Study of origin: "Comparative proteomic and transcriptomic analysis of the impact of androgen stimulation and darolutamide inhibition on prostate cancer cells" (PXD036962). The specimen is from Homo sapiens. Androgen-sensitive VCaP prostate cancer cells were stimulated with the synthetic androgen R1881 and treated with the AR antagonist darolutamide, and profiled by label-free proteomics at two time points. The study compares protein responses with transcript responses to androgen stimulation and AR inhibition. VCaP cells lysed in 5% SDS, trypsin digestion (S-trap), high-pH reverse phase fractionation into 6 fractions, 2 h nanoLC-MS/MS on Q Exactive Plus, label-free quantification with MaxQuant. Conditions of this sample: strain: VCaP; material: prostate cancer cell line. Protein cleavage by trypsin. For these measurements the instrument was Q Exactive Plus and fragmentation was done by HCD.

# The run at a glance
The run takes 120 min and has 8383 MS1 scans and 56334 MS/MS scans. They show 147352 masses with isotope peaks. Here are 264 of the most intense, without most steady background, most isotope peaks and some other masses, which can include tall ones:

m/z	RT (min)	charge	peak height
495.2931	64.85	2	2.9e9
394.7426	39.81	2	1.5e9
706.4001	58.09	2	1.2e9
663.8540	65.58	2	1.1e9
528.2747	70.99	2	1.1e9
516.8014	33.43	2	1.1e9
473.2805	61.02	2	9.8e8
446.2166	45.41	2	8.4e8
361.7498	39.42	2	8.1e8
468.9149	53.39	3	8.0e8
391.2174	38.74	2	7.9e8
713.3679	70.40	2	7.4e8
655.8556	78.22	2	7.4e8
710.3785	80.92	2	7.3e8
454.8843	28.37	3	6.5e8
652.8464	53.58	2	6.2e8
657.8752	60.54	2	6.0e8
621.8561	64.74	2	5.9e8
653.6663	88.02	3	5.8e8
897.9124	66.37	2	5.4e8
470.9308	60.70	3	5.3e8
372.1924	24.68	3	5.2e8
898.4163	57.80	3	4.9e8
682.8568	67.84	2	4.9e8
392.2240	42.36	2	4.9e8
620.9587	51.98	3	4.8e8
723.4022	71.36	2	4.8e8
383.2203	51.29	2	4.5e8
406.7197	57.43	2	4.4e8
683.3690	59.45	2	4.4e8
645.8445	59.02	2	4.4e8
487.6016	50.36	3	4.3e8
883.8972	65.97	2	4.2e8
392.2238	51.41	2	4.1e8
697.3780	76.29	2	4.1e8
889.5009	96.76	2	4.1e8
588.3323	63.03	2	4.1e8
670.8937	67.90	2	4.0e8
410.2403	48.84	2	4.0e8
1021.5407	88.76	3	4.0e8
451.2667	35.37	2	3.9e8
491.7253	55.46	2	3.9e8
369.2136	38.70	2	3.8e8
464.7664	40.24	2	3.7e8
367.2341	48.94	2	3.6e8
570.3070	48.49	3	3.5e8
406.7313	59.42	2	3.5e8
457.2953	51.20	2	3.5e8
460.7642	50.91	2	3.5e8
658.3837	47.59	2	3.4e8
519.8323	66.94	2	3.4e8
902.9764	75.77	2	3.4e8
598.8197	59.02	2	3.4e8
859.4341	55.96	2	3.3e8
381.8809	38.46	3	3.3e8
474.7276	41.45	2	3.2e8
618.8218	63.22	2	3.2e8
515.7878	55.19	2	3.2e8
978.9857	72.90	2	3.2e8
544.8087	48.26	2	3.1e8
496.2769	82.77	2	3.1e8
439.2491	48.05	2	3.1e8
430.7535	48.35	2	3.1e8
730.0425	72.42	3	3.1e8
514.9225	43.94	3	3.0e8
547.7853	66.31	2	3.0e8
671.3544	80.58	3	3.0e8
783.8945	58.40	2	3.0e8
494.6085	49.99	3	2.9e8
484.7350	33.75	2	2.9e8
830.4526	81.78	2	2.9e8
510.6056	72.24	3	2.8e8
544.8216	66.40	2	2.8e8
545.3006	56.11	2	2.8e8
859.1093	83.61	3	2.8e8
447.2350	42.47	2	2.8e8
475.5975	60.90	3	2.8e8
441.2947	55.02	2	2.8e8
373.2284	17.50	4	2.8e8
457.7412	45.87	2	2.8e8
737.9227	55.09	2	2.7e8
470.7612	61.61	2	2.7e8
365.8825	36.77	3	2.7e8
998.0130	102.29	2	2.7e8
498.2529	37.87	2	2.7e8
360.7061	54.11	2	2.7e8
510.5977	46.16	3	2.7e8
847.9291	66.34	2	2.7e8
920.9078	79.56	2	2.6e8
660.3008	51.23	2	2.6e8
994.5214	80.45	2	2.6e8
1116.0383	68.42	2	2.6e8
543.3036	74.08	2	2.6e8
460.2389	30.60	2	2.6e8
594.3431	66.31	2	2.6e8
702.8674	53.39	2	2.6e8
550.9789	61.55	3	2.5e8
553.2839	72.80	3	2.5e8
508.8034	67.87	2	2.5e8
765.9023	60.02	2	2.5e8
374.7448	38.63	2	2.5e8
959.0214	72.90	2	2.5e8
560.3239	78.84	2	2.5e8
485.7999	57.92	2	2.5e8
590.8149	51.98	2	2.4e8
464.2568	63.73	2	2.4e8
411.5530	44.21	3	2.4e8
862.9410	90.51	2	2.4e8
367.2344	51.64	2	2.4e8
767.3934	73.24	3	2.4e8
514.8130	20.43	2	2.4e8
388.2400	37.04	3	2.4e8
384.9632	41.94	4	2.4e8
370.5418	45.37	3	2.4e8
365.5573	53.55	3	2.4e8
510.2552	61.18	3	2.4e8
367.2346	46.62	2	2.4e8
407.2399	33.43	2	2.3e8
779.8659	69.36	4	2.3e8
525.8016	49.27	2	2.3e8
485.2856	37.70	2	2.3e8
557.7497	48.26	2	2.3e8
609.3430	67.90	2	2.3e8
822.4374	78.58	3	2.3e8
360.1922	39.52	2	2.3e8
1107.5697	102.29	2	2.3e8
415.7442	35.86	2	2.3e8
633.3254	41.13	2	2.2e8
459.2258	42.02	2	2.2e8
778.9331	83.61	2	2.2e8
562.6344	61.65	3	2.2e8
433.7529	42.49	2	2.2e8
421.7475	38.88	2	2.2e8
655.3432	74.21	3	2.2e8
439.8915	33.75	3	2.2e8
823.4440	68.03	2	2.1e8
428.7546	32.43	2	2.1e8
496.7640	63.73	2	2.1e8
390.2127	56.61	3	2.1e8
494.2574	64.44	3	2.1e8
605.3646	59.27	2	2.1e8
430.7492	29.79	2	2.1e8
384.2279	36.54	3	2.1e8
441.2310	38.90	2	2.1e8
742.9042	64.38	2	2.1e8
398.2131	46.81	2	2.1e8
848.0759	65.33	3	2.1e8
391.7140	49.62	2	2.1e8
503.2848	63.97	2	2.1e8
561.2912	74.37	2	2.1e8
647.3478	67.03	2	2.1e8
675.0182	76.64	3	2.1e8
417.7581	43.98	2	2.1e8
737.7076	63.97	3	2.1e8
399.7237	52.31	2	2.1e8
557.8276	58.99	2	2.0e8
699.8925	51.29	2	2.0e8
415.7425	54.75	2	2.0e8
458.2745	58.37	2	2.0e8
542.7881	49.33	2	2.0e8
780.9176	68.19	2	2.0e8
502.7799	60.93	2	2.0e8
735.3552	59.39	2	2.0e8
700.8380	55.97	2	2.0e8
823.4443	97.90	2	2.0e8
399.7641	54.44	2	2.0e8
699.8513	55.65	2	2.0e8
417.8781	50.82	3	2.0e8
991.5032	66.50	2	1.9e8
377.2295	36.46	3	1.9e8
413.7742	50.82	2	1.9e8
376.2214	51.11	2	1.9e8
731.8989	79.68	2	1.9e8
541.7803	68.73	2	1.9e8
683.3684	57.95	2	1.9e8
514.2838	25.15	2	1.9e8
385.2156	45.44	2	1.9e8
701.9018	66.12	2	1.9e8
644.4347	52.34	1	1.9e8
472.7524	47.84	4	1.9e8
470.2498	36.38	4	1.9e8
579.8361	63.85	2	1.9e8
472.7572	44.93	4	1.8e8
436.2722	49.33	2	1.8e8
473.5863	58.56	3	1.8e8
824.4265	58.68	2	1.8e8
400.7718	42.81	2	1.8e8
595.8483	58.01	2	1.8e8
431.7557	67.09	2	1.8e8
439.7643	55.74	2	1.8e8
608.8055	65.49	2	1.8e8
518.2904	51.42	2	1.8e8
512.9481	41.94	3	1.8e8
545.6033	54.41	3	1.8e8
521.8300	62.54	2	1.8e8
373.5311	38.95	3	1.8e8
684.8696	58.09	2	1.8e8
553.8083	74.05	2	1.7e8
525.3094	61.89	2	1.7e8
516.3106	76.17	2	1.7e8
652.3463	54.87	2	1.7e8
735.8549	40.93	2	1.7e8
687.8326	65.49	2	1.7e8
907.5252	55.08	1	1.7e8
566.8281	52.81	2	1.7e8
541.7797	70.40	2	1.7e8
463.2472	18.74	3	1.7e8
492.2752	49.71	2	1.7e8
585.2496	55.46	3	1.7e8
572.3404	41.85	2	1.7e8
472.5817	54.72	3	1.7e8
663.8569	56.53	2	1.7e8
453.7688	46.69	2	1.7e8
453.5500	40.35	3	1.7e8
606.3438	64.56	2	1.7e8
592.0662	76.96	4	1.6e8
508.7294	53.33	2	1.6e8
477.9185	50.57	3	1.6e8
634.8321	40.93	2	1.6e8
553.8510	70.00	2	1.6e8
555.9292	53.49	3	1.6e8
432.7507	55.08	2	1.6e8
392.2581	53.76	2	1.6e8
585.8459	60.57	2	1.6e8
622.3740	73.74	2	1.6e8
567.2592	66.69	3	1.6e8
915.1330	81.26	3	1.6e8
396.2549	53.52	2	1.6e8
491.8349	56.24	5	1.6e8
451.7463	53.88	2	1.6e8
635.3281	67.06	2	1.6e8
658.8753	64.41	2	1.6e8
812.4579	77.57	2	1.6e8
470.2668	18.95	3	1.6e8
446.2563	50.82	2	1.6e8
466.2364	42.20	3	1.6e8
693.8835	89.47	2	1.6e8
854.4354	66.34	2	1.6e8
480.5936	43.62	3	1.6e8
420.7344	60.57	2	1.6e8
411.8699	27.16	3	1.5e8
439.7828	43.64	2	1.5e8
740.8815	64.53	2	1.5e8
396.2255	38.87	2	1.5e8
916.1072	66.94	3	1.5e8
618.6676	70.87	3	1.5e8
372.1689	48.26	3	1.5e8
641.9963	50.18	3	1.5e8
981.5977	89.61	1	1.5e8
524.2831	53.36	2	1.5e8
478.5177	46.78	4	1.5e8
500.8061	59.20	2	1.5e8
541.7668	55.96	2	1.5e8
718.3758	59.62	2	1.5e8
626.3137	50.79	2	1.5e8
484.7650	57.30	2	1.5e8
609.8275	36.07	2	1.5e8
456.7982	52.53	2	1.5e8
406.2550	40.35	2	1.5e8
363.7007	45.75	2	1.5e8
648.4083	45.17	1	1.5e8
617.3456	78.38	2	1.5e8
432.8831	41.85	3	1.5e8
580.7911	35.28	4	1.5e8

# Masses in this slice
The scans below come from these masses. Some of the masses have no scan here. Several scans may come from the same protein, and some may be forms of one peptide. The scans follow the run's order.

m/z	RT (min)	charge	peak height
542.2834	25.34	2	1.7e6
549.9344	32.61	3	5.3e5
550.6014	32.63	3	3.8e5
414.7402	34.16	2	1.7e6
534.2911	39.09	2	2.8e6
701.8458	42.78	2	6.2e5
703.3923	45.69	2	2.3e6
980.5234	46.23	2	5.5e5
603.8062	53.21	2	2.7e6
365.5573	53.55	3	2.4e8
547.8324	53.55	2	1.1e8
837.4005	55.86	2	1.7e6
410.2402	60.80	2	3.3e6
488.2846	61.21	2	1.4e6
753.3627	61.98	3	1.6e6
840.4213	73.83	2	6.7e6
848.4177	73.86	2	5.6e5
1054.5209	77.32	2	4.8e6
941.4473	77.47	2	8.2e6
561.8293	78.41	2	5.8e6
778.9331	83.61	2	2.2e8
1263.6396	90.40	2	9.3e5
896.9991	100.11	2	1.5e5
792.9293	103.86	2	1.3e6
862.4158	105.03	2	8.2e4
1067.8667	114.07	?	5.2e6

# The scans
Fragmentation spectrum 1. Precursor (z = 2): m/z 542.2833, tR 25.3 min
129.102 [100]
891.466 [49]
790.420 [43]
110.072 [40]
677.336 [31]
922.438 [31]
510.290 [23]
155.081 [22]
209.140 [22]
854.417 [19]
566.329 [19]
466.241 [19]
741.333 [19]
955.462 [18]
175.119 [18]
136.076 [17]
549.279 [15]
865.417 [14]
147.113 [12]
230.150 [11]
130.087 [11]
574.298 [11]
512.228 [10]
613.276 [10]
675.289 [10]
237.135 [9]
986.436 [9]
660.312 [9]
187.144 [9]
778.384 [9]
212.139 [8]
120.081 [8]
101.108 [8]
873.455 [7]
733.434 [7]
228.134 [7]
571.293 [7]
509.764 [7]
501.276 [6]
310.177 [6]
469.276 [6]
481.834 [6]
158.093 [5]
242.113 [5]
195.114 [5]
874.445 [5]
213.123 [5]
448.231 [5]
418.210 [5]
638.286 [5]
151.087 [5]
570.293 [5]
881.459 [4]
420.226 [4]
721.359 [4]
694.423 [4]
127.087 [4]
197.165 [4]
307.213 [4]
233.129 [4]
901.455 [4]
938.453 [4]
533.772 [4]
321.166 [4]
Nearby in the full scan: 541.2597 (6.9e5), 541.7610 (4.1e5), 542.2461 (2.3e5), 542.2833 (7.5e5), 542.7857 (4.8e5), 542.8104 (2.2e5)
Ions assigned: 101.108 [a(1)] | 120.081 [F immonium] | 158.093 [y(1)-NH3] | 175.119 [y(1)] | 212.139 [b(2)-H2O] | 213.123 [b(2)-NH3] | 230.150 [b(2)] | 448.231 [y(4)-H2O] | 466.241 [y(4)] | 533.772 [prec-NH3 2+] | 549.279 [y(5)-CH4SO] | 613.276 [y(5)] | 677.336 [y(6)-CH4SO] | 741.333 [y(6)] | 790.420 [y(7)-CH4SO] | 854.417 [y(7)] | 891.466 [y(8)-CH4SO] | 955.462 [y(8)]
Sequences that fit:
- KTIQM[Oxidation]GSFR | almost certain, 99%
Protein: Protein canopy homolog 2 (CNPY2, Q9Y2B0)

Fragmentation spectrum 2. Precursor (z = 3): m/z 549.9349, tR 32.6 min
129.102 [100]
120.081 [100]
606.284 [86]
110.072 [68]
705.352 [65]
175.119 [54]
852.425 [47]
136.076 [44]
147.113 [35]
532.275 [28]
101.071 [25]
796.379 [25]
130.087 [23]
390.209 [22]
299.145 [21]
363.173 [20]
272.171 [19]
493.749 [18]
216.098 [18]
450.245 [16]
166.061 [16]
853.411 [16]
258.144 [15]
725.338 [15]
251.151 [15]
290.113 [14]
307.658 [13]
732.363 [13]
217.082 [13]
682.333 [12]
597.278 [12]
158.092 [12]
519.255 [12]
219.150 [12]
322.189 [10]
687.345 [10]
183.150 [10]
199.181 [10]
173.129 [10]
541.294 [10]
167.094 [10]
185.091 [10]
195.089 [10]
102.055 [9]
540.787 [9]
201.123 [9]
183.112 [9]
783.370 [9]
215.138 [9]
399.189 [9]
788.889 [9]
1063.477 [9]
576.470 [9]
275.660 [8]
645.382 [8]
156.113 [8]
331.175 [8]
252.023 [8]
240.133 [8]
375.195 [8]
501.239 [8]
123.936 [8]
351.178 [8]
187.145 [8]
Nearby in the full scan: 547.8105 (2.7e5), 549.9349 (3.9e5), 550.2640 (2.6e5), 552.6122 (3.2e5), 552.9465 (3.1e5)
Ions assigned: 101.071 [Q immonium] | 102.055 [E immonium] | 110.072 [H immonium] | 120.081 [F immonium] | 158.092 [y(1)-NH3] | 175.119 [y(1)] | 216.098 [SQ internal] | 217.082 [SE internal] | 251.151 [b(2)] | 299.145 [b(5) 2+] | 322.189 [b(3)] | 363.173 [b(6) 2+] | 390.209 [y(3)] | 450.245 [b(4)] | 501.239 [y(4)-H2O] | 519.255 [y(4)] | 597.278 [b(5)] | 606.284 [y(5)] | 687.345 [y(6)-H2O] | 705.352 [y(6)] | 725.338 [b(6)] | 796.379 [b(7)] | 852.425 [y(7)]
Sequences that fit:
- LHAQM[Oxidation]QAFVSESQR | almost certain, 99%
Protein: BAR/IMD domain-containing adapter protein 2-like 2 (BAIAP2L2, Q6UXY1)

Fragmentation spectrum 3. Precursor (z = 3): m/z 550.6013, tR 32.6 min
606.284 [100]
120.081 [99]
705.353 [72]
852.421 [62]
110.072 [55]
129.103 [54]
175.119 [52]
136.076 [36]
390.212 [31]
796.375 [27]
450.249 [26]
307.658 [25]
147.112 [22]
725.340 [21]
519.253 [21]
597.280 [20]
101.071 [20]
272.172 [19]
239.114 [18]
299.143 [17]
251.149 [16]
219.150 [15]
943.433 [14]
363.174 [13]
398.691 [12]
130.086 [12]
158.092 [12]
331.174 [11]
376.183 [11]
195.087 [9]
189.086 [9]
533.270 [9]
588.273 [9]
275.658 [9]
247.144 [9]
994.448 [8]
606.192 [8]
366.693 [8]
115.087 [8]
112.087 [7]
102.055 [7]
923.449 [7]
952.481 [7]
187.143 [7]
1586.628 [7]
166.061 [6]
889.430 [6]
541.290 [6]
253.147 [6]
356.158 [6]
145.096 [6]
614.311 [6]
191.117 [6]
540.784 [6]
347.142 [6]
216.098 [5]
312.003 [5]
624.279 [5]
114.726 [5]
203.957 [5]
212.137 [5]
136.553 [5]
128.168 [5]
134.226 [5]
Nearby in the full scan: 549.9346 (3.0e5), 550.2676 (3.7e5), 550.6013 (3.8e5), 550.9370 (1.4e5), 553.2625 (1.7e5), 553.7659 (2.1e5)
Ions assigned: 101.071 [Q immonium] | 102.055 [E immonium] | 110.072 [H immonium] | 112.087 [R-NH3 immonium] | 120.081 [F immonium] | 158.092 [y(1)-NH3] | 175.119 [y(1)] | 216.098 [SQ internal] | 219.150 [FV-CO internal] | 247.144 [FV internal] | 251.149 [b(2)] | 299.143 [b(5) 2+] | 363.174 [b(6) 2+] | 390.212 [y(3)] | 398.691 [b(7) 2+] | 450.249 [b(4)] | 519.253 [y(4)] | 588.273 [y(5)-H2O] | 597.280 [b(5)] | 606.284 [y(5)] | 705.353 [y(6)] | 725.340 [b(6)] | 796.375 [b(7)] | 852.421 [y(7)] | 923.449 [y(8)] | 943.433 [b(8)]
Sequences that fit:
- LHAQM[Oxidation]QAFVSESQR isolated at M+2 | almost certain, 99%
Protein: BAR/IMD domain-containing adapter protein 2-like 2 (BAIAP2L2, Q6UXY1)

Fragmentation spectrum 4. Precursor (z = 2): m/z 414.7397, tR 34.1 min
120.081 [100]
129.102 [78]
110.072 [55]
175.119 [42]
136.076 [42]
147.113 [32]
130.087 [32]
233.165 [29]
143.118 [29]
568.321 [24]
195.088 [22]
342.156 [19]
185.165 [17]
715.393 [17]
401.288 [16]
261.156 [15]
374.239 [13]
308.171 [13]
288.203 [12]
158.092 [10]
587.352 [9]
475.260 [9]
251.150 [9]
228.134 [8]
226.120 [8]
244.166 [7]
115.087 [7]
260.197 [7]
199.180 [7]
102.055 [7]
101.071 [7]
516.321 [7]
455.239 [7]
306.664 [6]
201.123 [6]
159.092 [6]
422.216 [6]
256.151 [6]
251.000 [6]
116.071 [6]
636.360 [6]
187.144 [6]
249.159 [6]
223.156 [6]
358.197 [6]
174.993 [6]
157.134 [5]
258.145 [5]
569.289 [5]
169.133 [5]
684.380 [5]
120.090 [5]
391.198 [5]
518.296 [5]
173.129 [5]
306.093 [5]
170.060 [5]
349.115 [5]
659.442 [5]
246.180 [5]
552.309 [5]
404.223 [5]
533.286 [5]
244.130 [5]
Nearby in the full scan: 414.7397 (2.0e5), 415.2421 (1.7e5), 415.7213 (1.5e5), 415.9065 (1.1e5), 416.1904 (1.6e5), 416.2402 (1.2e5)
Ions assigned: 110.072 [H immonium] | 120.081 [F immonium] | 129.102 [y(1)-H2O] | 130.087 [y(1)-NH3] | 147.113 [y(1)] | 233.165 [a(2)] | 244.130 [y(2)-NH3] | 256.151 [y(4) 2+] | 261.156 [b(2)] | 308.171 [GHL internal] | 342.156 [FGH internal] | 358.197 [y(6) 2+] | 374.239 [y(3)] | 422.216 [GHLN internal] | 455.239 [b(4)] | 568.321 [b(5)] | 715.393 [y(6)]
Sequences that fit:
- LFGHLNK | almost certain, 99%
Protein: Maestro heat-like repeat-containing protein family member 1 (MROH1, Q8NDA8)

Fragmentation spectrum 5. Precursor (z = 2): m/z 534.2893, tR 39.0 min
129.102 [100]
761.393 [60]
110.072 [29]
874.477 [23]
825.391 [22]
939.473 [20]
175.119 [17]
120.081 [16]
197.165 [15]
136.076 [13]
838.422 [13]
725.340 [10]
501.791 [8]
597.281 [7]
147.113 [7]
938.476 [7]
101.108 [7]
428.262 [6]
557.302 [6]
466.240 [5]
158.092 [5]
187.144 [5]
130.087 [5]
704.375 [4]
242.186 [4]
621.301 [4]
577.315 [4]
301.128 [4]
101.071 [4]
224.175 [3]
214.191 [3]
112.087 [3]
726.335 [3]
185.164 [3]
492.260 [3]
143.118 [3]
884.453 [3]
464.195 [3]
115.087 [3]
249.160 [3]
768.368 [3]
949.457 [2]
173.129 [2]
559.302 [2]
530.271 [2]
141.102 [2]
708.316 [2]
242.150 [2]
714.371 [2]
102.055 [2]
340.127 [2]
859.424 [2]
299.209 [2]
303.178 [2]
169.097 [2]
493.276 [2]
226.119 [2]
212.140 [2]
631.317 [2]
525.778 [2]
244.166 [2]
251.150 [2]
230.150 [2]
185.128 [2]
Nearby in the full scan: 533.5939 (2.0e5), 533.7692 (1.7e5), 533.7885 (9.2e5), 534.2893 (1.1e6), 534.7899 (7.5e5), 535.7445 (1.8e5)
Relative to scan 1, the neutral mass is about 15.99 Da lighter. Shared peaks include scan 1's b(2), y(1) and y(4). Moved by the same mass: scan 1's y(5) to 597.281, y(6) to 725.340, y(7) to 838.422, y(8) to 939.473.
Ions assigned: 101.071 [Q immonium] | 101.108 [a(1)] | 112.087 [R-NH3 immonium] | 120.081 [F immonium] | 158.092 [y(1)-NH3] | 175.119 [y(1)] | 212.140 [b(2)-H2O] | 230.150 [b(2)] | 466.240 [y(4)] | 525.778 [prec-NH3 2+] | 597.281 [y(5)] | 708.316 [y(6)-NH3] | 725.340 [y(6)] | 838.422 [y(7)] | 939.473 [y(8)]
Sequences that fit:
- KTIQMGSFR | almost certain, 99%
Protein: Protein canopy homolog 2 (CNPY2, Q9Y2B0)

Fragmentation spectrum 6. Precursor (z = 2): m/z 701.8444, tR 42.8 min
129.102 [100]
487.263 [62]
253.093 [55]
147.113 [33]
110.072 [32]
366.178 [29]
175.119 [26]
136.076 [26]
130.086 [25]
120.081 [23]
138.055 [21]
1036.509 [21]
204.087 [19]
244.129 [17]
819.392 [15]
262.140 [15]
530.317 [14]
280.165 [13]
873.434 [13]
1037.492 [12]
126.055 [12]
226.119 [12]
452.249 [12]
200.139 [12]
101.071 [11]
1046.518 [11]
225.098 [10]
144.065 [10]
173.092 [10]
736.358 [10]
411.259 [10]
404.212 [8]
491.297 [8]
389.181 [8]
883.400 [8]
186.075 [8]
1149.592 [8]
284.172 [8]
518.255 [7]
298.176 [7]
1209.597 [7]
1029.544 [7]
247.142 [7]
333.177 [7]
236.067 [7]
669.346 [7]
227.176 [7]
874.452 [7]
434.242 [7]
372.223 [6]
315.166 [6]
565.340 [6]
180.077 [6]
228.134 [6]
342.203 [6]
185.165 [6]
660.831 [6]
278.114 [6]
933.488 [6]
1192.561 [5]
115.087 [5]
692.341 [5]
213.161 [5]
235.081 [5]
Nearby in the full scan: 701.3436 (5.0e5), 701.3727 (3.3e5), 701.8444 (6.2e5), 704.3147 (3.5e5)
Ions assigned: 120.081 [F immonium] | 129.102 [y(1)-H2O] | 130.086 [y(1)-NH3] | 136.076 [Y immonium] | 147.113 [y(1)] | 244.129 [y(2)-H2O] | 262.140 [y(2)] | 315.166 [y(3)-H2O] | 333.177 [y(3)] | 389.181 [b(3)-NH3] | 404.212 [y(4)] | 518.255 [y(5)] | 669.346 [prec-CH4SO 2+] | 692.341 [prec-H2O 2+] | 736.358 [y(7)] | 883.400 [y(8)] | 1209.597 [y(11)-CH4SO]
Sequences that fit:
- KYNIM[Oxidation]AFNAADK isolated at M+1 | almost certain, 98%
Protein: General transcription factor IIF subunit 1 (GTF2F1, P35269)
Probably mixed in: DHLYGTLDPNTR/2 at m/z 701.34, with 175.119 [y(1)] | 253.093 [b(2)] | 366.178 [b(3)] | 487.263 [y(4)] | 1036.509 [y(9)] | 1149.592 [y(10)]

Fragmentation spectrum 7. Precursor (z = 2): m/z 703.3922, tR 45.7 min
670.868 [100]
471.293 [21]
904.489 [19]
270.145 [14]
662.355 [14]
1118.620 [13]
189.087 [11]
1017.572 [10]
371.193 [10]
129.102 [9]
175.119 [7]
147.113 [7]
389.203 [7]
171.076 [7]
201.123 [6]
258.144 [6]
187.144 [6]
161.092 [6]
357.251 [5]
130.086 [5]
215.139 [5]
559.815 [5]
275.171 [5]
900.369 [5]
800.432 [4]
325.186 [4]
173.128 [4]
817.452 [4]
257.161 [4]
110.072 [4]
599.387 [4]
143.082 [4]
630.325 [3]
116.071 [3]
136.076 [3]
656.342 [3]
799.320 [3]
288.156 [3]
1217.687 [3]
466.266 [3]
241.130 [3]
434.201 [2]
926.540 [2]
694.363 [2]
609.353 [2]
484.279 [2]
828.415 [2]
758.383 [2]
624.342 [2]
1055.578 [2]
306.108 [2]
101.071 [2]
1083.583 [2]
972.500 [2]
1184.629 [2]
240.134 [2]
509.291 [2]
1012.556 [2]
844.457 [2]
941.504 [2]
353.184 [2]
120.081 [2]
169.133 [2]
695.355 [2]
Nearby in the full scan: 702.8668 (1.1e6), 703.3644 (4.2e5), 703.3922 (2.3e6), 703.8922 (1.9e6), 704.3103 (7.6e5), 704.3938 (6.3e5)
Ions assigned: 101.071 [Q immonium] | 129.102 [y(1)-H2O] | 130.086 [y(1)-NH3] | 147.113 [y(1)] | 161.092 [a(2)] | 171.076 [b(2)-H2O] | 173.128 [TV-CO internal] | 187.144 [TL-CO internal] | 189.087 [b(2)] | 201.123 [TV internal] | 215.139 [TL internal] | 257.161 [y(2)-H2O] | 258.144 [y(2)-NH3] | 270.145 [b(3)-H2O] | 275.171 [y(2)] | 288.156 [b(3)] | 306.108 [SW[Dioxidation] internal] | 325.186 [PVQ internal] | 371.193 [b(4)-H2O] | 389.203 [b(4)] | 434.201 [SW[Dioxidation]K internal] | 471.293 [y(4)] | 484.279 [b(5)-H2O] | 509.291 [y(8) 2+] | 559.815 [y(9) 2+] | 599.387 [y(5)] | 609.353 [y(10) 2+] | 800.432 [y(6)-NH3] | 817.452 [y(6)] | 904.489 [y(7)] | 1017.572 [y(8)] | 1118.620 [y(9)] | 1217.687 [y(10)]
Sequences that fit:
- STVTLSW[Dioxidation]KPVQK | highly likely, 90%
Protein: Apoptosis inhibitor 5 (API5, Q9BZZ5)

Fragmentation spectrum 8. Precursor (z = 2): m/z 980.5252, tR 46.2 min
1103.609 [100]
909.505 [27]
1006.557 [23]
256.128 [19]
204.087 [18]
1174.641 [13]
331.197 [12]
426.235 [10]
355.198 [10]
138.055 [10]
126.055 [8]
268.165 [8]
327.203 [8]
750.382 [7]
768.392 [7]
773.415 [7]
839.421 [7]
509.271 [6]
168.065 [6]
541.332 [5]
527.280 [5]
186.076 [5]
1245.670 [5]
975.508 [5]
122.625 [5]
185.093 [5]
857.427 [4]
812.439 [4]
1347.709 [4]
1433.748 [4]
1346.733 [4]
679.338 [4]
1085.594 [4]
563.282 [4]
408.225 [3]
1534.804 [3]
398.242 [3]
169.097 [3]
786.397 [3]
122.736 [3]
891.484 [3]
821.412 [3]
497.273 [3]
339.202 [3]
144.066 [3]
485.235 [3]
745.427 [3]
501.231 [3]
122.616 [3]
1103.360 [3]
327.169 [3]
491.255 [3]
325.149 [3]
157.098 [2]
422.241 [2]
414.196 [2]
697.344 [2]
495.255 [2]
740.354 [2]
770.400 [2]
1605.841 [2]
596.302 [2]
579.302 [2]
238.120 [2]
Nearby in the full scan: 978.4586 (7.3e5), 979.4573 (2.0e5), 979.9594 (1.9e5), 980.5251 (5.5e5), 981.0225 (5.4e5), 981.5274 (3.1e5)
Ions assigned: 157.098 [a(2)] | 169.097 [PA internal] | 185.093 [b(2)] | 238.120 [b(3)-H2O] | 256.128 [b(3)] | 268.165 [PAV internal] | 327.203 [a(4)] | 331.197 [y(3)] | 339.202 [PAVA internal] | 355.198 [b(4)] | 408.225 [b(5)-H2O] | 426.235 [b(5)] | 509.271 [b(6)-H2O] | 527.280 [b(6)] | 541.332 [y(5)] | 563.282 [PPPPSS internal] | 579.302 [y(12)-NH3 2+] | 596.302 [b(7)-H2O] | 697.344 [b(8)-H2O] | 768.392 [b(9)-H2O] | 786.397 [b(9)] | 812.439 [y(8)] | 839.421 [b(10)-H2O] | 857.427 [b(10)] | 891.484 [y(9)-H2O] | 909.505 [y(9)] | 1006.557 [y(10)] | 1085.594 [y(11)-H2O] | 1103.609 [y(11)] | 1174.641 [y(12)] | 1346.733 [y(14)] | 1433.748 [y(15)] | 1534.804 [y(16)] | 1605.841 [y(17)]
Sequences that fit:
- SPAVATSTAAPPPPSSPLPSK | almost certain, 99%
Protein: Ubiquitin-associated protein 2-like (UBAP2L, Q14157)

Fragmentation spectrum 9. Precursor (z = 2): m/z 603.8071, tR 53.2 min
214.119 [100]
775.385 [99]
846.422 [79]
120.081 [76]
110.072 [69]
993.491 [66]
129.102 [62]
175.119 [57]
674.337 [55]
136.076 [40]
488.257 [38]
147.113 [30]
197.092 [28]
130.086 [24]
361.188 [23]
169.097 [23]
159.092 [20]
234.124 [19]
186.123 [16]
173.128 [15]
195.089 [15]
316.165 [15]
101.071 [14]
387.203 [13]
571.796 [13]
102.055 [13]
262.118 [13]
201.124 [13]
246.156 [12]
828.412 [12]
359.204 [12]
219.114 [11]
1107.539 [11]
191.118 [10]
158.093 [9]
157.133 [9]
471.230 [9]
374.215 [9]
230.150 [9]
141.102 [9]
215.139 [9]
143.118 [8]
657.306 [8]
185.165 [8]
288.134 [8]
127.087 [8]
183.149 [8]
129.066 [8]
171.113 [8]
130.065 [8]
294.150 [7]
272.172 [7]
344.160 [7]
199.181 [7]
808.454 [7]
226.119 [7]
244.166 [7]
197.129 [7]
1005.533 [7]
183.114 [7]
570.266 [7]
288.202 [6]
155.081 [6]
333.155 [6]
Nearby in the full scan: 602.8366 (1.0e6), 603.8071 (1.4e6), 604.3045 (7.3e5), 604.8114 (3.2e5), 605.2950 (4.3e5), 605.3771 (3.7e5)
Ions assigned: 101.071 [Q immonium] | 120.081 [F immonium] | 158.093 [y(1)-NH3] | 159.092 [W immonium] | 175.119 [y(1)] | 186.123 [a(2)] | 191.118 [FA-CO internal] | 197.092 [b(2)-NH3] | 214.119 [b(2)] | 219.114 [FA internal] | 234.124 [NF-CO internal] | 246.156 [y(2)] | 262.118 [NF internal] | 288.134 [TW internal] | 333.155 [NFA internal] | 344.160 [b(3)-NH3] | 361.188 [b(3)] | 374.215 [y(3)] | 471.230 [y(4)-NH3] | 488.257 [y(4)] | 657.306 [y(5)-NH3] | 674.337 [y(5)] | 775.385 [y(6)] | 828.412 [y(7)-H2O] | 846.422 [y(7)] | 993.491 [y(8)] | 1107.539 [y(9)]
Sequences that fit:
- VNFATWNQAR | almost certain, 99%
Protein: General transcription factor IIF subunit 1 (GTF2F1, P35269)

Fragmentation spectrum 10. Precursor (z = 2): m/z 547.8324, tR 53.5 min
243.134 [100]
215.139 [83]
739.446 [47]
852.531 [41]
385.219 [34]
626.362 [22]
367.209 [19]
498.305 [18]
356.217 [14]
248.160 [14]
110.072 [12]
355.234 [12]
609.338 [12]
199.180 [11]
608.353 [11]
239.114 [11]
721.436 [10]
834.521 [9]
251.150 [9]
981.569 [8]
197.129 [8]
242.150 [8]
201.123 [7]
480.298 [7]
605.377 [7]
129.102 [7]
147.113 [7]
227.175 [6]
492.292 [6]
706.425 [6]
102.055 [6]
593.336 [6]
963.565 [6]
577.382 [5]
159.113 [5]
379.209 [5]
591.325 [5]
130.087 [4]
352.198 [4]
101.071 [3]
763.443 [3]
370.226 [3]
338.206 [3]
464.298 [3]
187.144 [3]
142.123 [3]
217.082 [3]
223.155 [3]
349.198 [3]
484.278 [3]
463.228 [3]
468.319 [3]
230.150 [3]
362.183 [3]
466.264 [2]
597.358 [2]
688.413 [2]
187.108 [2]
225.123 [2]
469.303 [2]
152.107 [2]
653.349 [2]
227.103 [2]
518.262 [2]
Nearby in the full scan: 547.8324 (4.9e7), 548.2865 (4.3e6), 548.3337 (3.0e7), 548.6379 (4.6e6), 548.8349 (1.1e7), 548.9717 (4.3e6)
Ions assigned: 101.071 [Q immonium] | 102.055 [E immonium] | 110.072 [H immonium] | 129.102 [y(1)-H2O] | 130.087 [y(1)-NH3] | 147.113 [y(1)] | 199.180 [IL-CO internal] | 215.139 [a(2)] | 223.155 [IH-CO internal] | 225.123 [b(2)-H2O] | 227.175 [IL internal] | 230.150 [y(2)-H2O] | 239.114 [HT internal] | 242.150 [LQ internal] | 243.134 [b(2)] | 248.160 [y(2)] | 251.150 [IH internal] | 338.206 [b(3)-H2O] | 352.198 [IHT internal] | 355.234 [ILQ internal] | 356.217 [b(3)] | 367.209 [y(3)-H2O] | 370.226 [y(6) 2+] | 379.209 [QIH internal] | 385.219 [y(3)] | 466.264 [b(8)-NH3 2+] | 468.319 [ILQI internal] | 469.303 [b(4)] | 480.298 [y(4)-H2O] | 484.278 [EILQ internal] | 492.292 [LQIH internal] | 498.305 [y(4)] | 597.358 [b(5)] | 608.353 [y(5)-H2O] | 609.338 [y(5)-NH3] | 626.362 [y(5)] | 721.436 [y(6)-H2O] | 739.446 [y(6)] | 834.521 [y(7)-H2O] | 852.531 [y(7)] | 963.565 [y(8)-H2O] | 981.569 [y(8)]
Sequences that fit:
- LEILQIHTK | almost certain, 99%
Protein: Transitional endoplasmic reticulum ATPase (VCP, P55072)

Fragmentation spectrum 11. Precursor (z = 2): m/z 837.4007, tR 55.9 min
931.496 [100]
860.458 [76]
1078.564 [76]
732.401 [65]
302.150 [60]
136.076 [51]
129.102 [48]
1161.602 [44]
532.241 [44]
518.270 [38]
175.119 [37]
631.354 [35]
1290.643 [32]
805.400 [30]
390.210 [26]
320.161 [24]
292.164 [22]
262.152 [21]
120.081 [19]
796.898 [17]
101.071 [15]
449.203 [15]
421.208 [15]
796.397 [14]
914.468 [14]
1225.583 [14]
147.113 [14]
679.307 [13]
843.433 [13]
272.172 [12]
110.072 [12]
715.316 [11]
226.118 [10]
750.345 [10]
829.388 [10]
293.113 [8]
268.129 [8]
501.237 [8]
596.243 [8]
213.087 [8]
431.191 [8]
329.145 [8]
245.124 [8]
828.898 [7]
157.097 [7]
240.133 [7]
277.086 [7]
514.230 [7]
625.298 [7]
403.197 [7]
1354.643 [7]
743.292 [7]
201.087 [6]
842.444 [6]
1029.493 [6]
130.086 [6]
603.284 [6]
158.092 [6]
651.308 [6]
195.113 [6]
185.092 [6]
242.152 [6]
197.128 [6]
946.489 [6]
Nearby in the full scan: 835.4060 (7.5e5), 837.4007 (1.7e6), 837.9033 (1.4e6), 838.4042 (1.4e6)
Ions assigned: 101.071 [Q immonium] | 120.081 [F immonium] | 129.102 [a(1)] | 136.076 [Y immonium] | 157.097 [b(1)] | 158.092 [y(1)-NH3] | 175.119 [y(1)] | 242.152 [LQ internal] | 245.124 [y(2)-NH3] | 262.152 [y(2)] | 277.086 [EM[Oxidation] internal] | 292.164 [a(2)] | 293.113 [YE internal] | 302.150 [b(2)-H2O] | 320.161 [b(2)] | 390.210 [y(3)] | 421.208 [a(3)] | 431.191 [b(3)-H2O] | 449.203 [b(3)] | 501.237 [y(4)-NH3] | 518.270 [y(4)] | 532.241 [b(4)-CH4SO] | 596.243 [b(4)] | 631.354 [y(5)] | 679.307 [b(5)-CH4SO] | 732.401 [y(6)] | 750.345 [b(12) 2+] | 805.400 [prec-CH4SO 2+] | 842.444 [y(7)-H2O] | 843.433 [y(7)-NH3] | 860.458 [y(7)] | 914.468 [y(8)-NH3] | 931.496 [y(8)] | 1078.564 [y(9)] | 1161.602 [y(10)-CH4SO] | 1290.643 [y(11)-CH4SO] | 1354.643 [y(11)]
Sequences that fit:
- [Formyl]-KYEM[Oxidation]FAQTLQQSR | highly likely, 90%
Protein: Transitional endoplasmic reticulum ATPase (VCP, P55072)

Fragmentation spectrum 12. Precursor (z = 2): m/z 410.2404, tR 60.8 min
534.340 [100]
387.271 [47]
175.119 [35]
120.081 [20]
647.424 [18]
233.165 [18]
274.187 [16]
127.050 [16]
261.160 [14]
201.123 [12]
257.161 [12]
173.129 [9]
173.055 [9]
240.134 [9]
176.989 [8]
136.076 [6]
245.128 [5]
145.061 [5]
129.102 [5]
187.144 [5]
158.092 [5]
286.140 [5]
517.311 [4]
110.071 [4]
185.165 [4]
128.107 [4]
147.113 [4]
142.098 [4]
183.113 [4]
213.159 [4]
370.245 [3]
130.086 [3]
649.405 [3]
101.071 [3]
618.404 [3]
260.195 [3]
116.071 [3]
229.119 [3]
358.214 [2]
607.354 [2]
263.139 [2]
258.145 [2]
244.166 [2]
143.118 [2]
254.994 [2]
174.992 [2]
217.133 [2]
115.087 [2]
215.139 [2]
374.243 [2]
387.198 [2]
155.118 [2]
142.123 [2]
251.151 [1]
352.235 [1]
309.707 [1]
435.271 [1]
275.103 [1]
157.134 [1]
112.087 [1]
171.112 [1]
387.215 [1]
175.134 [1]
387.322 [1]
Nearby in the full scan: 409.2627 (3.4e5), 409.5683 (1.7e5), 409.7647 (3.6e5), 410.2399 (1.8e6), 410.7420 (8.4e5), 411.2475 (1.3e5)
Ions assigned: 112.087 [R-NH3 immonium] | 120.081 [F immonium] | 145.061 [a(2)] | 158.092 [y(1)-NH3] | 173.055 [b(2)] | 175.119 [y(1)] | 185.165 [LV-CO internal] | 201.123 [DI-CO internal] | 213.159 [LV internal] | 229.119 [DI internal] | 233.165 [IF-CO internal] | 257.161 [y(2)-NH3] | 258.145 [a(3)] | 261.160 [IF internal] | 274.187 [y(2)] | 286.140 [b(3)] | 370.245 [y(3)-NH3] | 374.243 [IFL internal] | 387.271 [y(3)] | 517.311 [y(4)-NH3] | 534.340 [y(4)] | 647.424 [y(5)]
Sequences that fit:
- GDIFLVR | highly likely, 95%
Protein: Transitional endoplasmic reticulum ATPase (VCP, P55072)

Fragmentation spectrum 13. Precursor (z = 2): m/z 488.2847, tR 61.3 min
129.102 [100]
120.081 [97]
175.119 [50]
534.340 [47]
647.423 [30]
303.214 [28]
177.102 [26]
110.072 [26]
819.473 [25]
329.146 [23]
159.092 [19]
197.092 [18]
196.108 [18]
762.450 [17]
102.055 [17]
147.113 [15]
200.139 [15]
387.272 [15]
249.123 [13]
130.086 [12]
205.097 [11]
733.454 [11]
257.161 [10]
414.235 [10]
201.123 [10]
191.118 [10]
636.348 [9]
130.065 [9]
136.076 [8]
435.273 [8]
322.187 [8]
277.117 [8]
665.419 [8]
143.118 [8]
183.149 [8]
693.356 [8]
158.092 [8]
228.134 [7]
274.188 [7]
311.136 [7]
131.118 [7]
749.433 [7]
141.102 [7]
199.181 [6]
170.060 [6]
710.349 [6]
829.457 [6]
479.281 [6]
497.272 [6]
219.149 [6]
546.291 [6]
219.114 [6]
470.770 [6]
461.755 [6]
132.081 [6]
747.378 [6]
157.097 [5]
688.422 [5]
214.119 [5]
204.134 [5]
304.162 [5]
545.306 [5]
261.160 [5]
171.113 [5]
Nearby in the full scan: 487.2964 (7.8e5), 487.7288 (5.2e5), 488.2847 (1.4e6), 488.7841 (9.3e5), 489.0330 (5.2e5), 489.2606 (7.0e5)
Against scan 12, the neutral mass is about 156.09 Da heavier. The peaks in common include that scan's y(1), y(2), y(3), y(4) and y(5). Shifted by that mass: that scan's b(2) to 329.146 (b(3) here).
Ions assigned: 120.081 [F immonium] | 129.102 [a(1)] | 157.097 [b(1)] | 158.092 [y(1)-NH3] | 175.119 [y(1)] | 196.108 [b(2)-H2O] | 197.092 [b(2)-NH3] | 214.119 [b(2)] | 257.161 [y(2)-NH3] | 261.160 [IF internal] | 274.188 [y(2)] | 311.136 [b(3)-H2O] | 329.146 [b(3)] | 387.272 [y(3)] | 479.281 [prec-H2O 2+] | 534.340 [y(4)] | 647.423 [y(5)] | 762.450 [y(6)] | 819.473 [y(7)]
Sequences that fit:
- [Formyl]-KGDIFLVR | highly likely, 90%
Protein: Transitional endoplasmic reticulum ATPase (VCP, P55072)

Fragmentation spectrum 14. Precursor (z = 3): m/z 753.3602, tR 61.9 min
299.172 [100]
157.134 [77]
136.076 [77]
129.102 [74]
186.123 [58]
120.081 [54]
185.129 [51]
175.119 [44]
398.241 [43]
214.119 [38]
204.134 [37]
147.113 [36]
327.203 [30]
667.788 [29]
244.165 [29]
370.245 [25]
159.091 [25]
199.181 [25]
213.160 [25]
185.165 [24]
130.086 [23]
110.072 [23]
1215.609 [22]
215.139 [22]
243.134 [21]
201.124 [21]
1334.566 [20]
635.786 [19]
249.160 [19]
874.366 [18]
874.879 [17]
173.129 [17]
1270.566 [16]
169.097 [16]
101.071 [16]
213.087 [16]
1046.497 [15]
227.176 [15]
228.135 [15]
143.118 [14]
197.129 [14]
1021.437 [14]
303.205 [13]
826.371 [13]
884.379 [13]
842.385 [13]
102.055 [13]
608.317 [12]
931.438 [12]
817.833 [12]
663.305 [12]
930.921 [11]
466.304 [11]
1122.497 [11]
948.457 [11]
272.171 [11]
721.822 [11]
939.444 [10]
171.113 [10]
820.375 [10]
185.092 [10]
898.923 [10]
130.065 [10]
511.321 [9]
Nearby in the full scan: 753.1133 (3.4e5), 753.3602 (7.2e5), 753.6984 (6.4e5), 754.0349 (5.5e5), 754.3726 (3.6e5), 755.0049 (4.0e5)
Ions assigned: 102.055 [E immonium] | 110.072 [H immonium] | 129.102 [y(1)-H2O] | 130.086 [y(1)-NH3] | 147.113 [y(1)] | 157.134 [a(2)] | 159.091 [W immonium] | 185.129 [b(2)] | 186.123 [y(2)-H2O] | 204.134 [y(2)] | 299.172 [b(3)] | 303.205 [y(3)] | 327.203 [INV internal] | 370.245 [a(4)] | 398.241 [b(4)] | 511.321 [b(5)] | 635.786 [y(11)-CH4SO 2+] | 667.788 [y(11) 2+] | 817.833 [y(14) 2+] | 842.385 [y(15)-CH4SO 2+] | 874.366 [y(15) 2+] | 884.379 [y(7)] | 898.923 [y(16)-CH4SO 2+] | 930.921 [y(16) 2+] | 1021.437 [y(8)] | 1122.497 [y(9)] | 1270.566 [y(11)-CH4SO] | 1334.566 [y(11)]
Sequences that fit:
- AINVLLEGNPDTHSW[Dioxidation]EM[Oxidation]VGK | highly likely, 85%
Protein: Ubiquitin-associated protein 2-like (UBAP2L, Q14157)

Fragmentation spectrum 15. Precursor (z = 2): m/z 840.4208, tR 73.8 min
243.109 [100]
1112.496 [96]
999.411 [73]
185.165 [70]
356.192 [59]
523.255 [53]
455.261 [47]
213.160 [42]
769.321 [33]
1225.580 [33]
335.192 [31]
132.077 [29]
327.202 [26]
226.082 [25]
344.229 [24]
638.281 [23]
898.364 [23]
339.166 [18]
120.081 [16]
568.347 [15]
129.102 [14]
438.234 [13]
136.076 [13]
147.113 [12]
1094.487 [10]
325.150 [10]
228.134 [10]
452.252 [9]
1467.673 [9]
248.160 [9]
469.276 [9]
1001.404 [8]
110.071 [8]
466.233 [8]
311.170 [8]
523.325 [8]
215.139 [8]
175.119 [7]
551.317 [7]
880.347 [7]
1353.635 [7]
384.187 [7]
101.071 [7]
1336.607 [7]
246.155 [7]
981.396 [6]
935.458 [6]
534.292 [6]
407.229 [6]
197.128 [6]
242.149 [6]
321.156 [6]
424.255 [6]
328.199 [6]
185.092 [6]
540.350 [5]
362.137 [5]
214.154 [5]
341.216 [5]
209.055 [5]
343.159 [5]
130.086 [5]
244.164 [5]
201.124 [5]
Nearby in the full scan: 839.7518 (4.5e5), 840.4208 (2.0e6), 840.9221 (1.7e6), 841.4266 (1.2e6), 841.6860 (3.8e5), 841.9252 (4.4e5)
Ions assigned: 101.071 [Q immonium] | 129.102 [y(1)-H2O] | 130.086 [y(1)-NH3] | 147.113 [y(1)] | 185.165 [a(2)] | 197.128 [LT-H2O internal] | 213.160 [b(2)] | 214.154 [QI-CO internal] | 215.139 [LT internal] | 228.134 [IN internal] | 242.149 [QI internal] | 243.109 [NQ internal] | 248.160 [y(2)] | 327.202 [b(3)] | 335.192 [y(3)] | 356.192 [INQ internal] | 362.137 [TEM internal] | 438.234 [b(4)-NH3] | 455.261 [b(4)] | 466.233 [y(4)] | 469.276 [INQI internal] | 523.255 [y(5)] | 540.350 [a(5)] | 551.317 [b(5)-NH3] | 568.347 [b(5)] | 638.281 [y(6)] | 769.321 [y(7)] | 880.347 [y(8)-H2O] | 898.364 [y(8)] | 981.396 [y(9)-H2O] | 999.411 [y(9)] | 1094.487 [y(10)-H2O] | 1112.496 [y(10)] | 1225.580 [y(11)] | 1336.607 [y(12)-NH3] | 1353.635 [y(12)] | 1467.673 [y(13)]
Sequences that fit:
- VINQILTEMDGMSTK | almost certain, 99%
Protein: Transitional endoplasmic reticulum ATPase (VCP, P55072)

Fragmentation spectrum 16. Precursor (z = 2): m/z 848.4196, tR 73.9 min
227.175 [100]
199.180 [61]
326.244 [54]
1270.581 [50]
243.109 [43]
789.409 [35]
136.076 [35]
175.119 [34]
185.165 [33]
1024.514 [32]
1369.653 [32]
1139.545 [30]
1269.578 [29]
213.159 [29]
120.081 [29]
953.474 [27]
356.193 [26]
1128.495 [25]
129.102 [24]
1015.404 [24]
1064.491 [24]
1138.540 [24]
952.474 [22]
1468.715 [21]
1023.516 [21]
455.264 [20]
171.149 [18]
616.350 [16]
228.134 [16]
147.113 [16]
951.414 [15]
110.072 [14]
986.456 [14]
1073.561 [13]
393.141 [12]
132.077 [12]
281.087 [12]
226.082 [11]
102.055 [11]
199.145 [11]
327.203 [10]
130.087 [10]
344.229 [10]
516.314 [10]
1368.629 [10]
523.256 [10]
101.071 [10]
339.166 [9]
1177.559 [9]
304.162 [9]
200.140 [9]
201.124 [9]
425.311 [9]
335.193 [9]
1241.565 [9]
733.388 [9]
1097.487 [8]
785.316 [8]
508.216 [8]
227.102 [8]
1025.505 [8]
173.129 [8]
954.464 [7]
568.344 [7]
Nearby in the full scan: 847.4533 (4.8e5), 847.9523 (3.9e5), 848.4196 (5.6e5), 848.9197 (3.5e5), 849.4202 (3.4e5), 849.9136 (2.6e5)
Against scan 15, the neutral mass is about 16.00 Da heavier. Shared peaks include that scan's b(2), b(3), b(4), b(5), y(1), y(3) and y(5). Shifted by that mass: that scan's y(7) to 785.316, y(9) to 1015.404, y(10) to 1128.495, y(11) to 1241.565, y(12) to 1369.653.
Ions assigned: 101.071 [Q immonium] | 102.055 [E immonium] | 129.102 [y(1)-H2O] | 130.087 [y(1)-NH3] | 147.113 [y(1)] | 185.165 [a(2)] | 213.159 [b(2)] | 327.203 [b(3)] | 335.193 [y(3)] | 455.264 [b(4)] | 508.216 [y(9) 2+] | 523.256 [y(5)] | 568.344 [b(5)] | 785.316 [y(7)] | 951.414 [y(9)-CH4SO] | 1015.404 [y(9)] | 1064.491 [y(10)-CH4SO] | 1128.495 [y(10)] | 1241.565 [y(11)] | 1369.653 [y(12)]
Sequences that fit:
- VINQILTEM[Oxidation]DGMSTK | highly likely, 95%
Protein: Transitional endoplasmic reticulum ATPase (VCP, P55072)
Probably mixed in: IIVVMDAYGSELVER/2 at m/z 847.45, with 175.119 [y(1)] | 227.175 [b(2)] | 304.162 [y(2)] | 326.244 [b(3)] | 425.311 [b(4)] | 516.314 [y(4)] | 789.409 [y(7)] | 952.474 [y(8)] | 1023.516 [y(9)] | 1138.540 [y(10)] | 1269.578 [y(11)]

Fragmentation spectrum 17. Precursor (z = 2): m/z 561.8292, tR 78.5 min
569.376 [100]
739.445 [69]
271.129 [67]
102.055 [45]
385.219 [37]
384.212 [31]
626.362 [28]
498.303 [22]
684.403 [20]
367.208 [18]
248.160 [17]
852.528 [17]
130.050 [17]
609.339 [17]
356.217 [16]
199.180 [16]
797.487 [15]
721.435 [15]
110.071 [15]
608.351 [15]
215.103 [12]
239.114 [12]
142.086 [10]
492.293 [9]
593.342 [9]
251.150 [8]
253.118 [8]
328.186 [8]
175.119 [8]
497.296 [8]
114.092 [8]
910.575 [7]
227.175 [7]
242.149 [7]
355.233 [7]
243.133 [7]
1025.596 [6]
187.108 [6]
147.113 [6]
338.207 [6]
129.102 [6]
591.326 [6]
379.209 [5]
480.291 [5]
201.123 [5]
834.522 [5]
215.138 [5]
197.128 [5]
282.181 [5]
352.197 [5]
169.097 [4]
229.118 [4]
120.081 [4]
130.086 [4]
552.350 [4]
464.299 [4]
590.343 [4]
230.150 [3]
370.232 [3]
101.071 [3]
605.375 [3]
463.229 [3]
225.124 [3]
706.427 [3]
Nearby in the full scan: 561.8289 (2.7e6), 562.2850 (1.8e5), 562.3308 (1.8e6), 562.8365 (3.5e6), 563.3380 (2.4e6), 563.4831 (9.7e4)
Relative to scan 10, this peptide measures about 27.99 Da heavier. Recurring here: that scan's y(1), y(2), y(3), y(4), y(5), y(6) and y(7). Moved by the same mass: that scan's b(2) to 271.129, b(3) to 384.212, b(4) to 497.296.
Ions assigned: 101.071 [Q immonium] | 102.055 [E immonium] | 110.071 [H immonium] | 114.092 [a(1)] | 129.102 [y(1)-H2O] | 130.086 [y(1)-NH3] | 142.086 [b(1)] | 147.113 [y(1)] | 199.180 [IL-CO internal] | 227.175 [IL internal] | 230.150 [y(2)-H2O] | 239.114 [HT internal] | 242.149 [LQ internal] | 243.133 [a(2)] | 248.160 [y(2)] | 251.150 [IH internal] | 253.118 [b(2)-H2O] | 271.129 [b(2)] | 352.197 [IHT internal] | 355.233 [ILQ internal] | 356.217 [a(3)] | 367.208 [y(3)-H2O] | 379.209 [QIH internal] | 384.212 [b(3)] | 385.219 [y(3)] | 480.291 [y(4)-H2O] | 492.293 [LQIH internal] | 497.296 [b(4)] | 498.303 [y(4)] | 608.351 [y(5)-H2O] | 609.339 [y(5)-NH3] | 626.362 [y(5)] | 721.435 [y(6)-H2O] | 739.445 [y(6)] | 834.522 [y(7)-H2O] | 852.528 [y(7)]
Sequences that fit:
- [Formyl]-LEILQIHTK | highly likely, 90%
Protein: Transitional endoplasmic reticulum ATPase (VCP, P55072)

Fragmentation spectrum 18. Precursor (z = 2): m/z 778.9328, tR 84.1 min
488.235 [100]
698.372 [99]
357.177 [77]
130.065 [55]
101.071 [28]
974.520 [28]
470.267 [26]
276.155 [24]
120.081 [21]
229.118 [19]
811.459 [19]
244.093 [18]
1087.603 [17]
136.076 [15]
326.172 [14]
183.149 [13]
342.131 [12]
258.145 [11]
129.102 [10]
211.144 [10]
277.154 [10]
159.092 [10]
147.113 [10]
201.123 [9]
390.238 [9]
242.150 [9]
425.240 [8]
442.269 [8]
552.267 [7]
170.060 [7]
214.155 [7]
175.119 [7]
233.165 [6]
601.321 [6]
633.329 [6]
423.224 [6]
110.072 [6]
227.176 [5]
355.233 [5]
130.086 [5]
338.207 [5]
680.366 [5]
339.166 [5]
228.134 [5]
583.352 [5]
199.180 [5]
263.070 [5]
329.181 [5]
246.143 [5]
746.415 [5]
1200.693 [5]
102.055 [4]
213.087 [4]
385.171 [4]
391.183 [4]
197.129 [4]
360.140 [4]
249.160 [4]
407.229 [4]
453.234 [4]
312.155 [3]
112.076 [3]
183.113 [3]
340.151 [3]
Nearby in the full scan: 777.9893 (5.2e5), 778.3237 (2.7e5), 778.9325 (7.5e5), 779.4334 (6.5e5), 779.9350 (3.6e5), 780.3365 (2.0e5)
Ions assigned: 101.071 [Q immonium] | 102.055 [E immonium] | 129.102 [y(1)-H2O] | 130.086 [y(1)-NH3] | 136.076 [Y immonium] | 147.113 [y(1)] | 183.149 [IP-CO internal] | 199.180 [LI-CO internal] | 201.123 [a(2)] | 211.144 [IP internal] | 213.087 [PD internal] | 214.155 [QL-CO internal] | 227.176 [LI internal] | 229.118 [b(2)] | 242.150 [QL internal] | 244.093 [DQ internal] | 249.160 [IY-CO internal] | 258.145 [y(2)-H2O] | 276.155 [y(2)] | 277.154 [IY internal] | 326.172 [LPD internal] | 329.181 [a(3)] | 339.166 [b(3)-H2O] | 340.151 [b(3)-NH3] | 342.131 [PDE internal] | 355.233 [QLI internal] | 357.177 [b(3)] | 390.238 [LIY internal] | 391.183 [y(3)] | 423.224 [PLPD internal] | 442.269 [a(4)] | 453.234 [b(4)-NH3] | 470.267 [b(4)] | 488.235 [y(4)] | 552.267 [PLPDE internal] | 583.352 [b(5)] | 601.321 [y(5)] | 680.366 [y(6)-H2O] | 698.372 [y(6)] | 746.415 [b(6)] | 811.459 [y(7)] | 974.520 [y(8)] | 1087.603 [y(9)] | 1200.693 [y(10)]
Sequences that fit:
- LDQLIYIPLPDEK | almost certain, 99%
Protein: Transitional endoplasmic reticulum ATPase (VCP, P55072)

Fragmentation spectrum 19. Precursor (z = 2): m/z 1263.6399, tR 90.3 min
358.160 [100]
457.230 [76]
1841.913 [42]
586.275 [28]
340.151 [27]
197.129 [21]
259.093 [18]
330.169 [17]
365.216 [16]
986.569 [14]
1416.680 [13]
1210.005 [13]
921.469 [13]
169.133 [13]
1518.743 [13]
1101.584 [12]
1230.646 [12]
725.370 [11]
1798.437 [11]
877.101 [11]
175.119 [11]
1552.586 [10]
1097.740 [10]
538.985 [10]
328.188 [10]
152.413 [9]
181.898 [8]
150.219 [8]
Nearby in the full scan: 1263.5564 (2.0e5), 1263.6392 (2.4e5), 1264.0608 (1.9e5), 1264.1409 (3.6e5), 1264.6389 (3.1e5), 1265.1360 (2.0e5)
Ions assigned: 169.133 [VP-CO internal] | 175.119 [y(1)] | 197.129 [VP internal] | 259.093 [b(2)] | 328.188 [VVE internal] | 330.169 [a(3)] | 340.151 [b(3)-H2O] | 358.160 [b(3)] | 457.230 [b(4)] | 586.275 [b(5)] | 921.469 [y(16) 2+] | 986.569 [y(9)] | 1101.584 [y(10)] | 1230.646 [y(11)] | 1841.913 [y(16)]
Sequences that fit:
- [Formyl]-ETVVEVPQVTWEDIGGLEDVKR | about even, 40%
Protein: Transitional endoplasmic reticulum ATPase (VCP, P55072), if the peptide is right

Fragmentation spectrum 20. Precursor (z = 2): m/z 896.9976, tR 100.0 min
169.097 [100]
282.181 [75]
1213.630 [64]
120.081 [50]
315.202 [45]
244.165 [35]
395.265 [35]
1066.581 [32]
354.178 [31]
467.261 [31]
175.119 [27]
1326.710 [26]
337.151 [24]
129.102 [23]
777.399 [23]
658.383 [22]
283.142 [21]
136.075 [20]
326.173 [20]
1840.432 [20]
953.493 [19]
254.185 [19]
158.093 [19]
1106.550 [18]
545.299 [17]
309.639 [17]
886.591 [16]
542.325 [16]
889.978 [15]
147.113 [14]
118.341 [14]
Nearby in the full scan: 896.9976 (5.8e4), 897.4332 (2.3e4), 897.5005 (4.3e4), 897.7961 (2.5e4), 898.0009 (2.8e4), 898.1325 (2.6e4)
Ions assigned: 120.081 [F immonium] | 129.102 [y(1)-H2O] | 147.113 [y(1)] | 158.093 [a(2)] | 169.097 [AP internal] | 244.165 [y(2)] | 282.181 [PAI internal] | 283.142 [b(3)] | 315.202 [y(3)] | 337.151 [b(4)-NH3] | 354.178 [b(4)] | 395.265 [PAII internal] | 467.261 [b(5)] | 953.493 [y(9)] | 1066.581 [y(10)] | 1213.630 [y(11)] | 1326.710 [y(12)]
Sequences that fit:
- NAPAIIFID[Dehydrated]ELDAIAPK | about even, 40%
- NAPAIIFIDELD[Dehydrated]AIAPK | about even, 40%
- NAPAIIFIDE[Dehydrated]LDAIAPK | less likely, 5%
Protein: Transitional endoplasmic reticulum ATPase (VCP, P55072)

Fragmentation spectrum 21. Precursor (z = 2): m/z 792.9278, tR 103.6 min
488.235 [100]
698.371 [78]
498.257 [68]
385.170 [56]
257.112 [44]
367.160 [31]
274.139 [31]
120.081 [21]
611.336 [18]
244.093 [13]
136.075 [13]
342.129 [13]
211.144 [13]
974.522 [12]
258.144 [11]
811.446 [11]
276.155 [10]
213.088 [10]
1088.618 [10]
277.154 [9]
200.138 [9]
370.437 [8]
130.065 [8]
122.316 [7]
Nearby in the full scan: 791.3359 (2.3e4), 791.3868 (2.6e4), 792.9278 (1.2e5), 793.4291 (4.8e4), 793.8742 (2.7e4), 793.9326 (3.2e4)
Compared with scan 18, the neutral mass is about 27.99 Da heavier. The peaks in common include that scan's y(2), y(4), y(6), y(7) and y(8). Moved by the same mass: that scan's b(2) to 257.112, b(3) to 385.170, b(4) to 498.257, b(5) to 611.336.
Ions assigned: 136.075 [Y immonium] | 211.144 [IP internal] | 213.088 [PD internal] | 244.093 [DQ internal] | 257.112 [b(2)] | 258.144 [y(2)-H2O] | 276.155 [y(2)] | 277.154 [IY internal] | 342.129 [PDE internal] | 367.160 [b(3)-H2O] | 385.170 [b(3)] | 488.235 [y(4)] | 498.257 [b(4)] | 611.336 [b(5)] | 698.371 [y(6)] | 811.446 [y(7)] | 974.522 [y(8)]
Sequences that fit:
- [Formyl]-LDQLIYIPLPDEK | highly likely, 90%
Protein: Transitional endoplasmic reticulum ATPase (VCP, P55072)

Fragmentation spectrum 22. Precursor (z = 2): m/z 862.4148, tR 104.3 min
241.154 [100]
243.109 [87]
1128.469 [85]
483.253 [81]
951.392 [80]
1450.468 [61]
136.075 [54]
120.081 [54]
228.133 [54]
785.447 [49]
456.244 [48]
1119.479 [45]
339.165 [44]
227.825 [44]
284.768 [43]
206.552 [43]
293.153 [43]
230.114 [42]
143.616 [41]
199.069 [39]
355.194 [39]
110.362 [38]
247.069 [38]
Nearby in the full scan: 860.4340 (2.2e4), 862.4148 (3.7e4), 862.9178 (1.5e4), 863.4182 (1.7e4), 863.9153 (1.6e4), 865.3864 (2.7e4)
Ions assigned: 241.154 [b(2)] | 355.194 [b(3)] | 483.253 [b(4)] | 1128.469 [y(10)]
Sequences that fit:
- [Formyl]-VINQILTEM[Oxidation]DGMSTK | less likely, 25%
- [Formyl]-VINQILTEMDGM[Oxidation]STK | less likely, 10%
Protein: Transitional endoplasmic reticulum ATPase (VCP, P55072), if the peptide is right

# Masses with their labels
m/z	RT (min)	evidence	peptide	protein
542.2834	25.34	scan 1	KTIQM[Oxidation]GSFR	CNPY2
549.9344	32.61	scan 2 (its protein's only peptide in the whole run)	LHAQM[Oxidation]QAFVSESQR	BAIAP2L2 (rests on one peptide)
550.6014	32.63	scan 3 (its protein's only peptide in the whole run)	LHAQM[Oxidation]QAFVSESQR isolated at M+2	BAIAP2L2 (rests on one peptide)
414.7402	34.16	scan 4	LFGHLNK	MROH1
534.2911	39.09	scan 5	KTIQMGSFR	CNPY2
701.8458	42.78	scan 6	KYNIM[Oxidation]AFNAADK isolated at M+1	GTF2F1
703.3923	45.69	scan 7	STVTLSW[Dioxidation]KPVQK	API5
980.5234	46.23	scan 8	SPAVATSTAAPPPPSSPLPSK	UBAP2L
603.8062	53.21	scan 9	VNFATWNQAR	GTF2F1
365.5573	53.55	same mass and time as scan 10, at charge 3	LEILQIHTK	VCP
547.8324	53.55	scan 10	LEILQIHTK	VCP
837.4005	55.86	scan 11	[Formyl]-KYEM[Oxidation]FAQTLQQSR	VCP
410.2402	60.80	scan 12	GDIFLVR	VCP
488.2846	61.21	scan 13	[Formyl]-KGDIFLVR	VCP
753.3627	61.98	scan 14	AINVLLEGNPDTHSW[Dioxidation]EM[Oxidation]VGK	UBAP2L
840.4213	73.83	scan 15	VINQILTEMDGMSTK	VCP
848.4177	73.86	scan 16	VINQILTEM[Oxidation]DGMSTK	VCP
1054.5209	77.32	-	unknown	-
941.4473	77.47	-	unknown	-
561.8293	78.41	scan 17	[Formyl]-LEILQIHTK	VCP
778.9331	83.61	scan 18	LDQLIYIPLPDEK	VCP
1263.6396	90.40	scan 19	[Formyl]-ETVVEVPQVTWEDIGGLEDVKR (only a guess)	VCP, if the peptide is right
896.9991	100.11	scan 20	NAPAIIFID[Dehydrated]ELDAIAPK (site uncertain)	VCP
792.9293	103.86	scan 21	[Formyl]-LDQLIYIPLPDEK	VCP
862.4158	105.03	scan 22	[Formyl]-VINQILTEM[Oxidation]DGMSTK (only a guess)	VCP, if the peptide is right
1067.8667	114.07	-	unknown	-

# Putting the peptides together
- Scans 6 and 9: 2 peptides of General transcription factor IIF subunit 1 (GTF2F1, P35269). These scans cover residues 25-46 of its 517 residues.
- Scans 8 and 14: 2 peptides of Ubiquitin-associated protein 2-like (UBAP2L, Q14157). These scans cover residues 82-101 and 439-459 of its 1087 residues.
- Scans 10, 11, 12, 13, 15, 16, 17, 18, 20 and 21: 7 peptides of Transitional endoplasmic reticulum ATPase (VCP, P55072). These scans cover residues 148-155, 296-312, 378-386, 600-614, 639-651 and 754-766 of its 806 residues. Scans 19 and 22 may belong here too.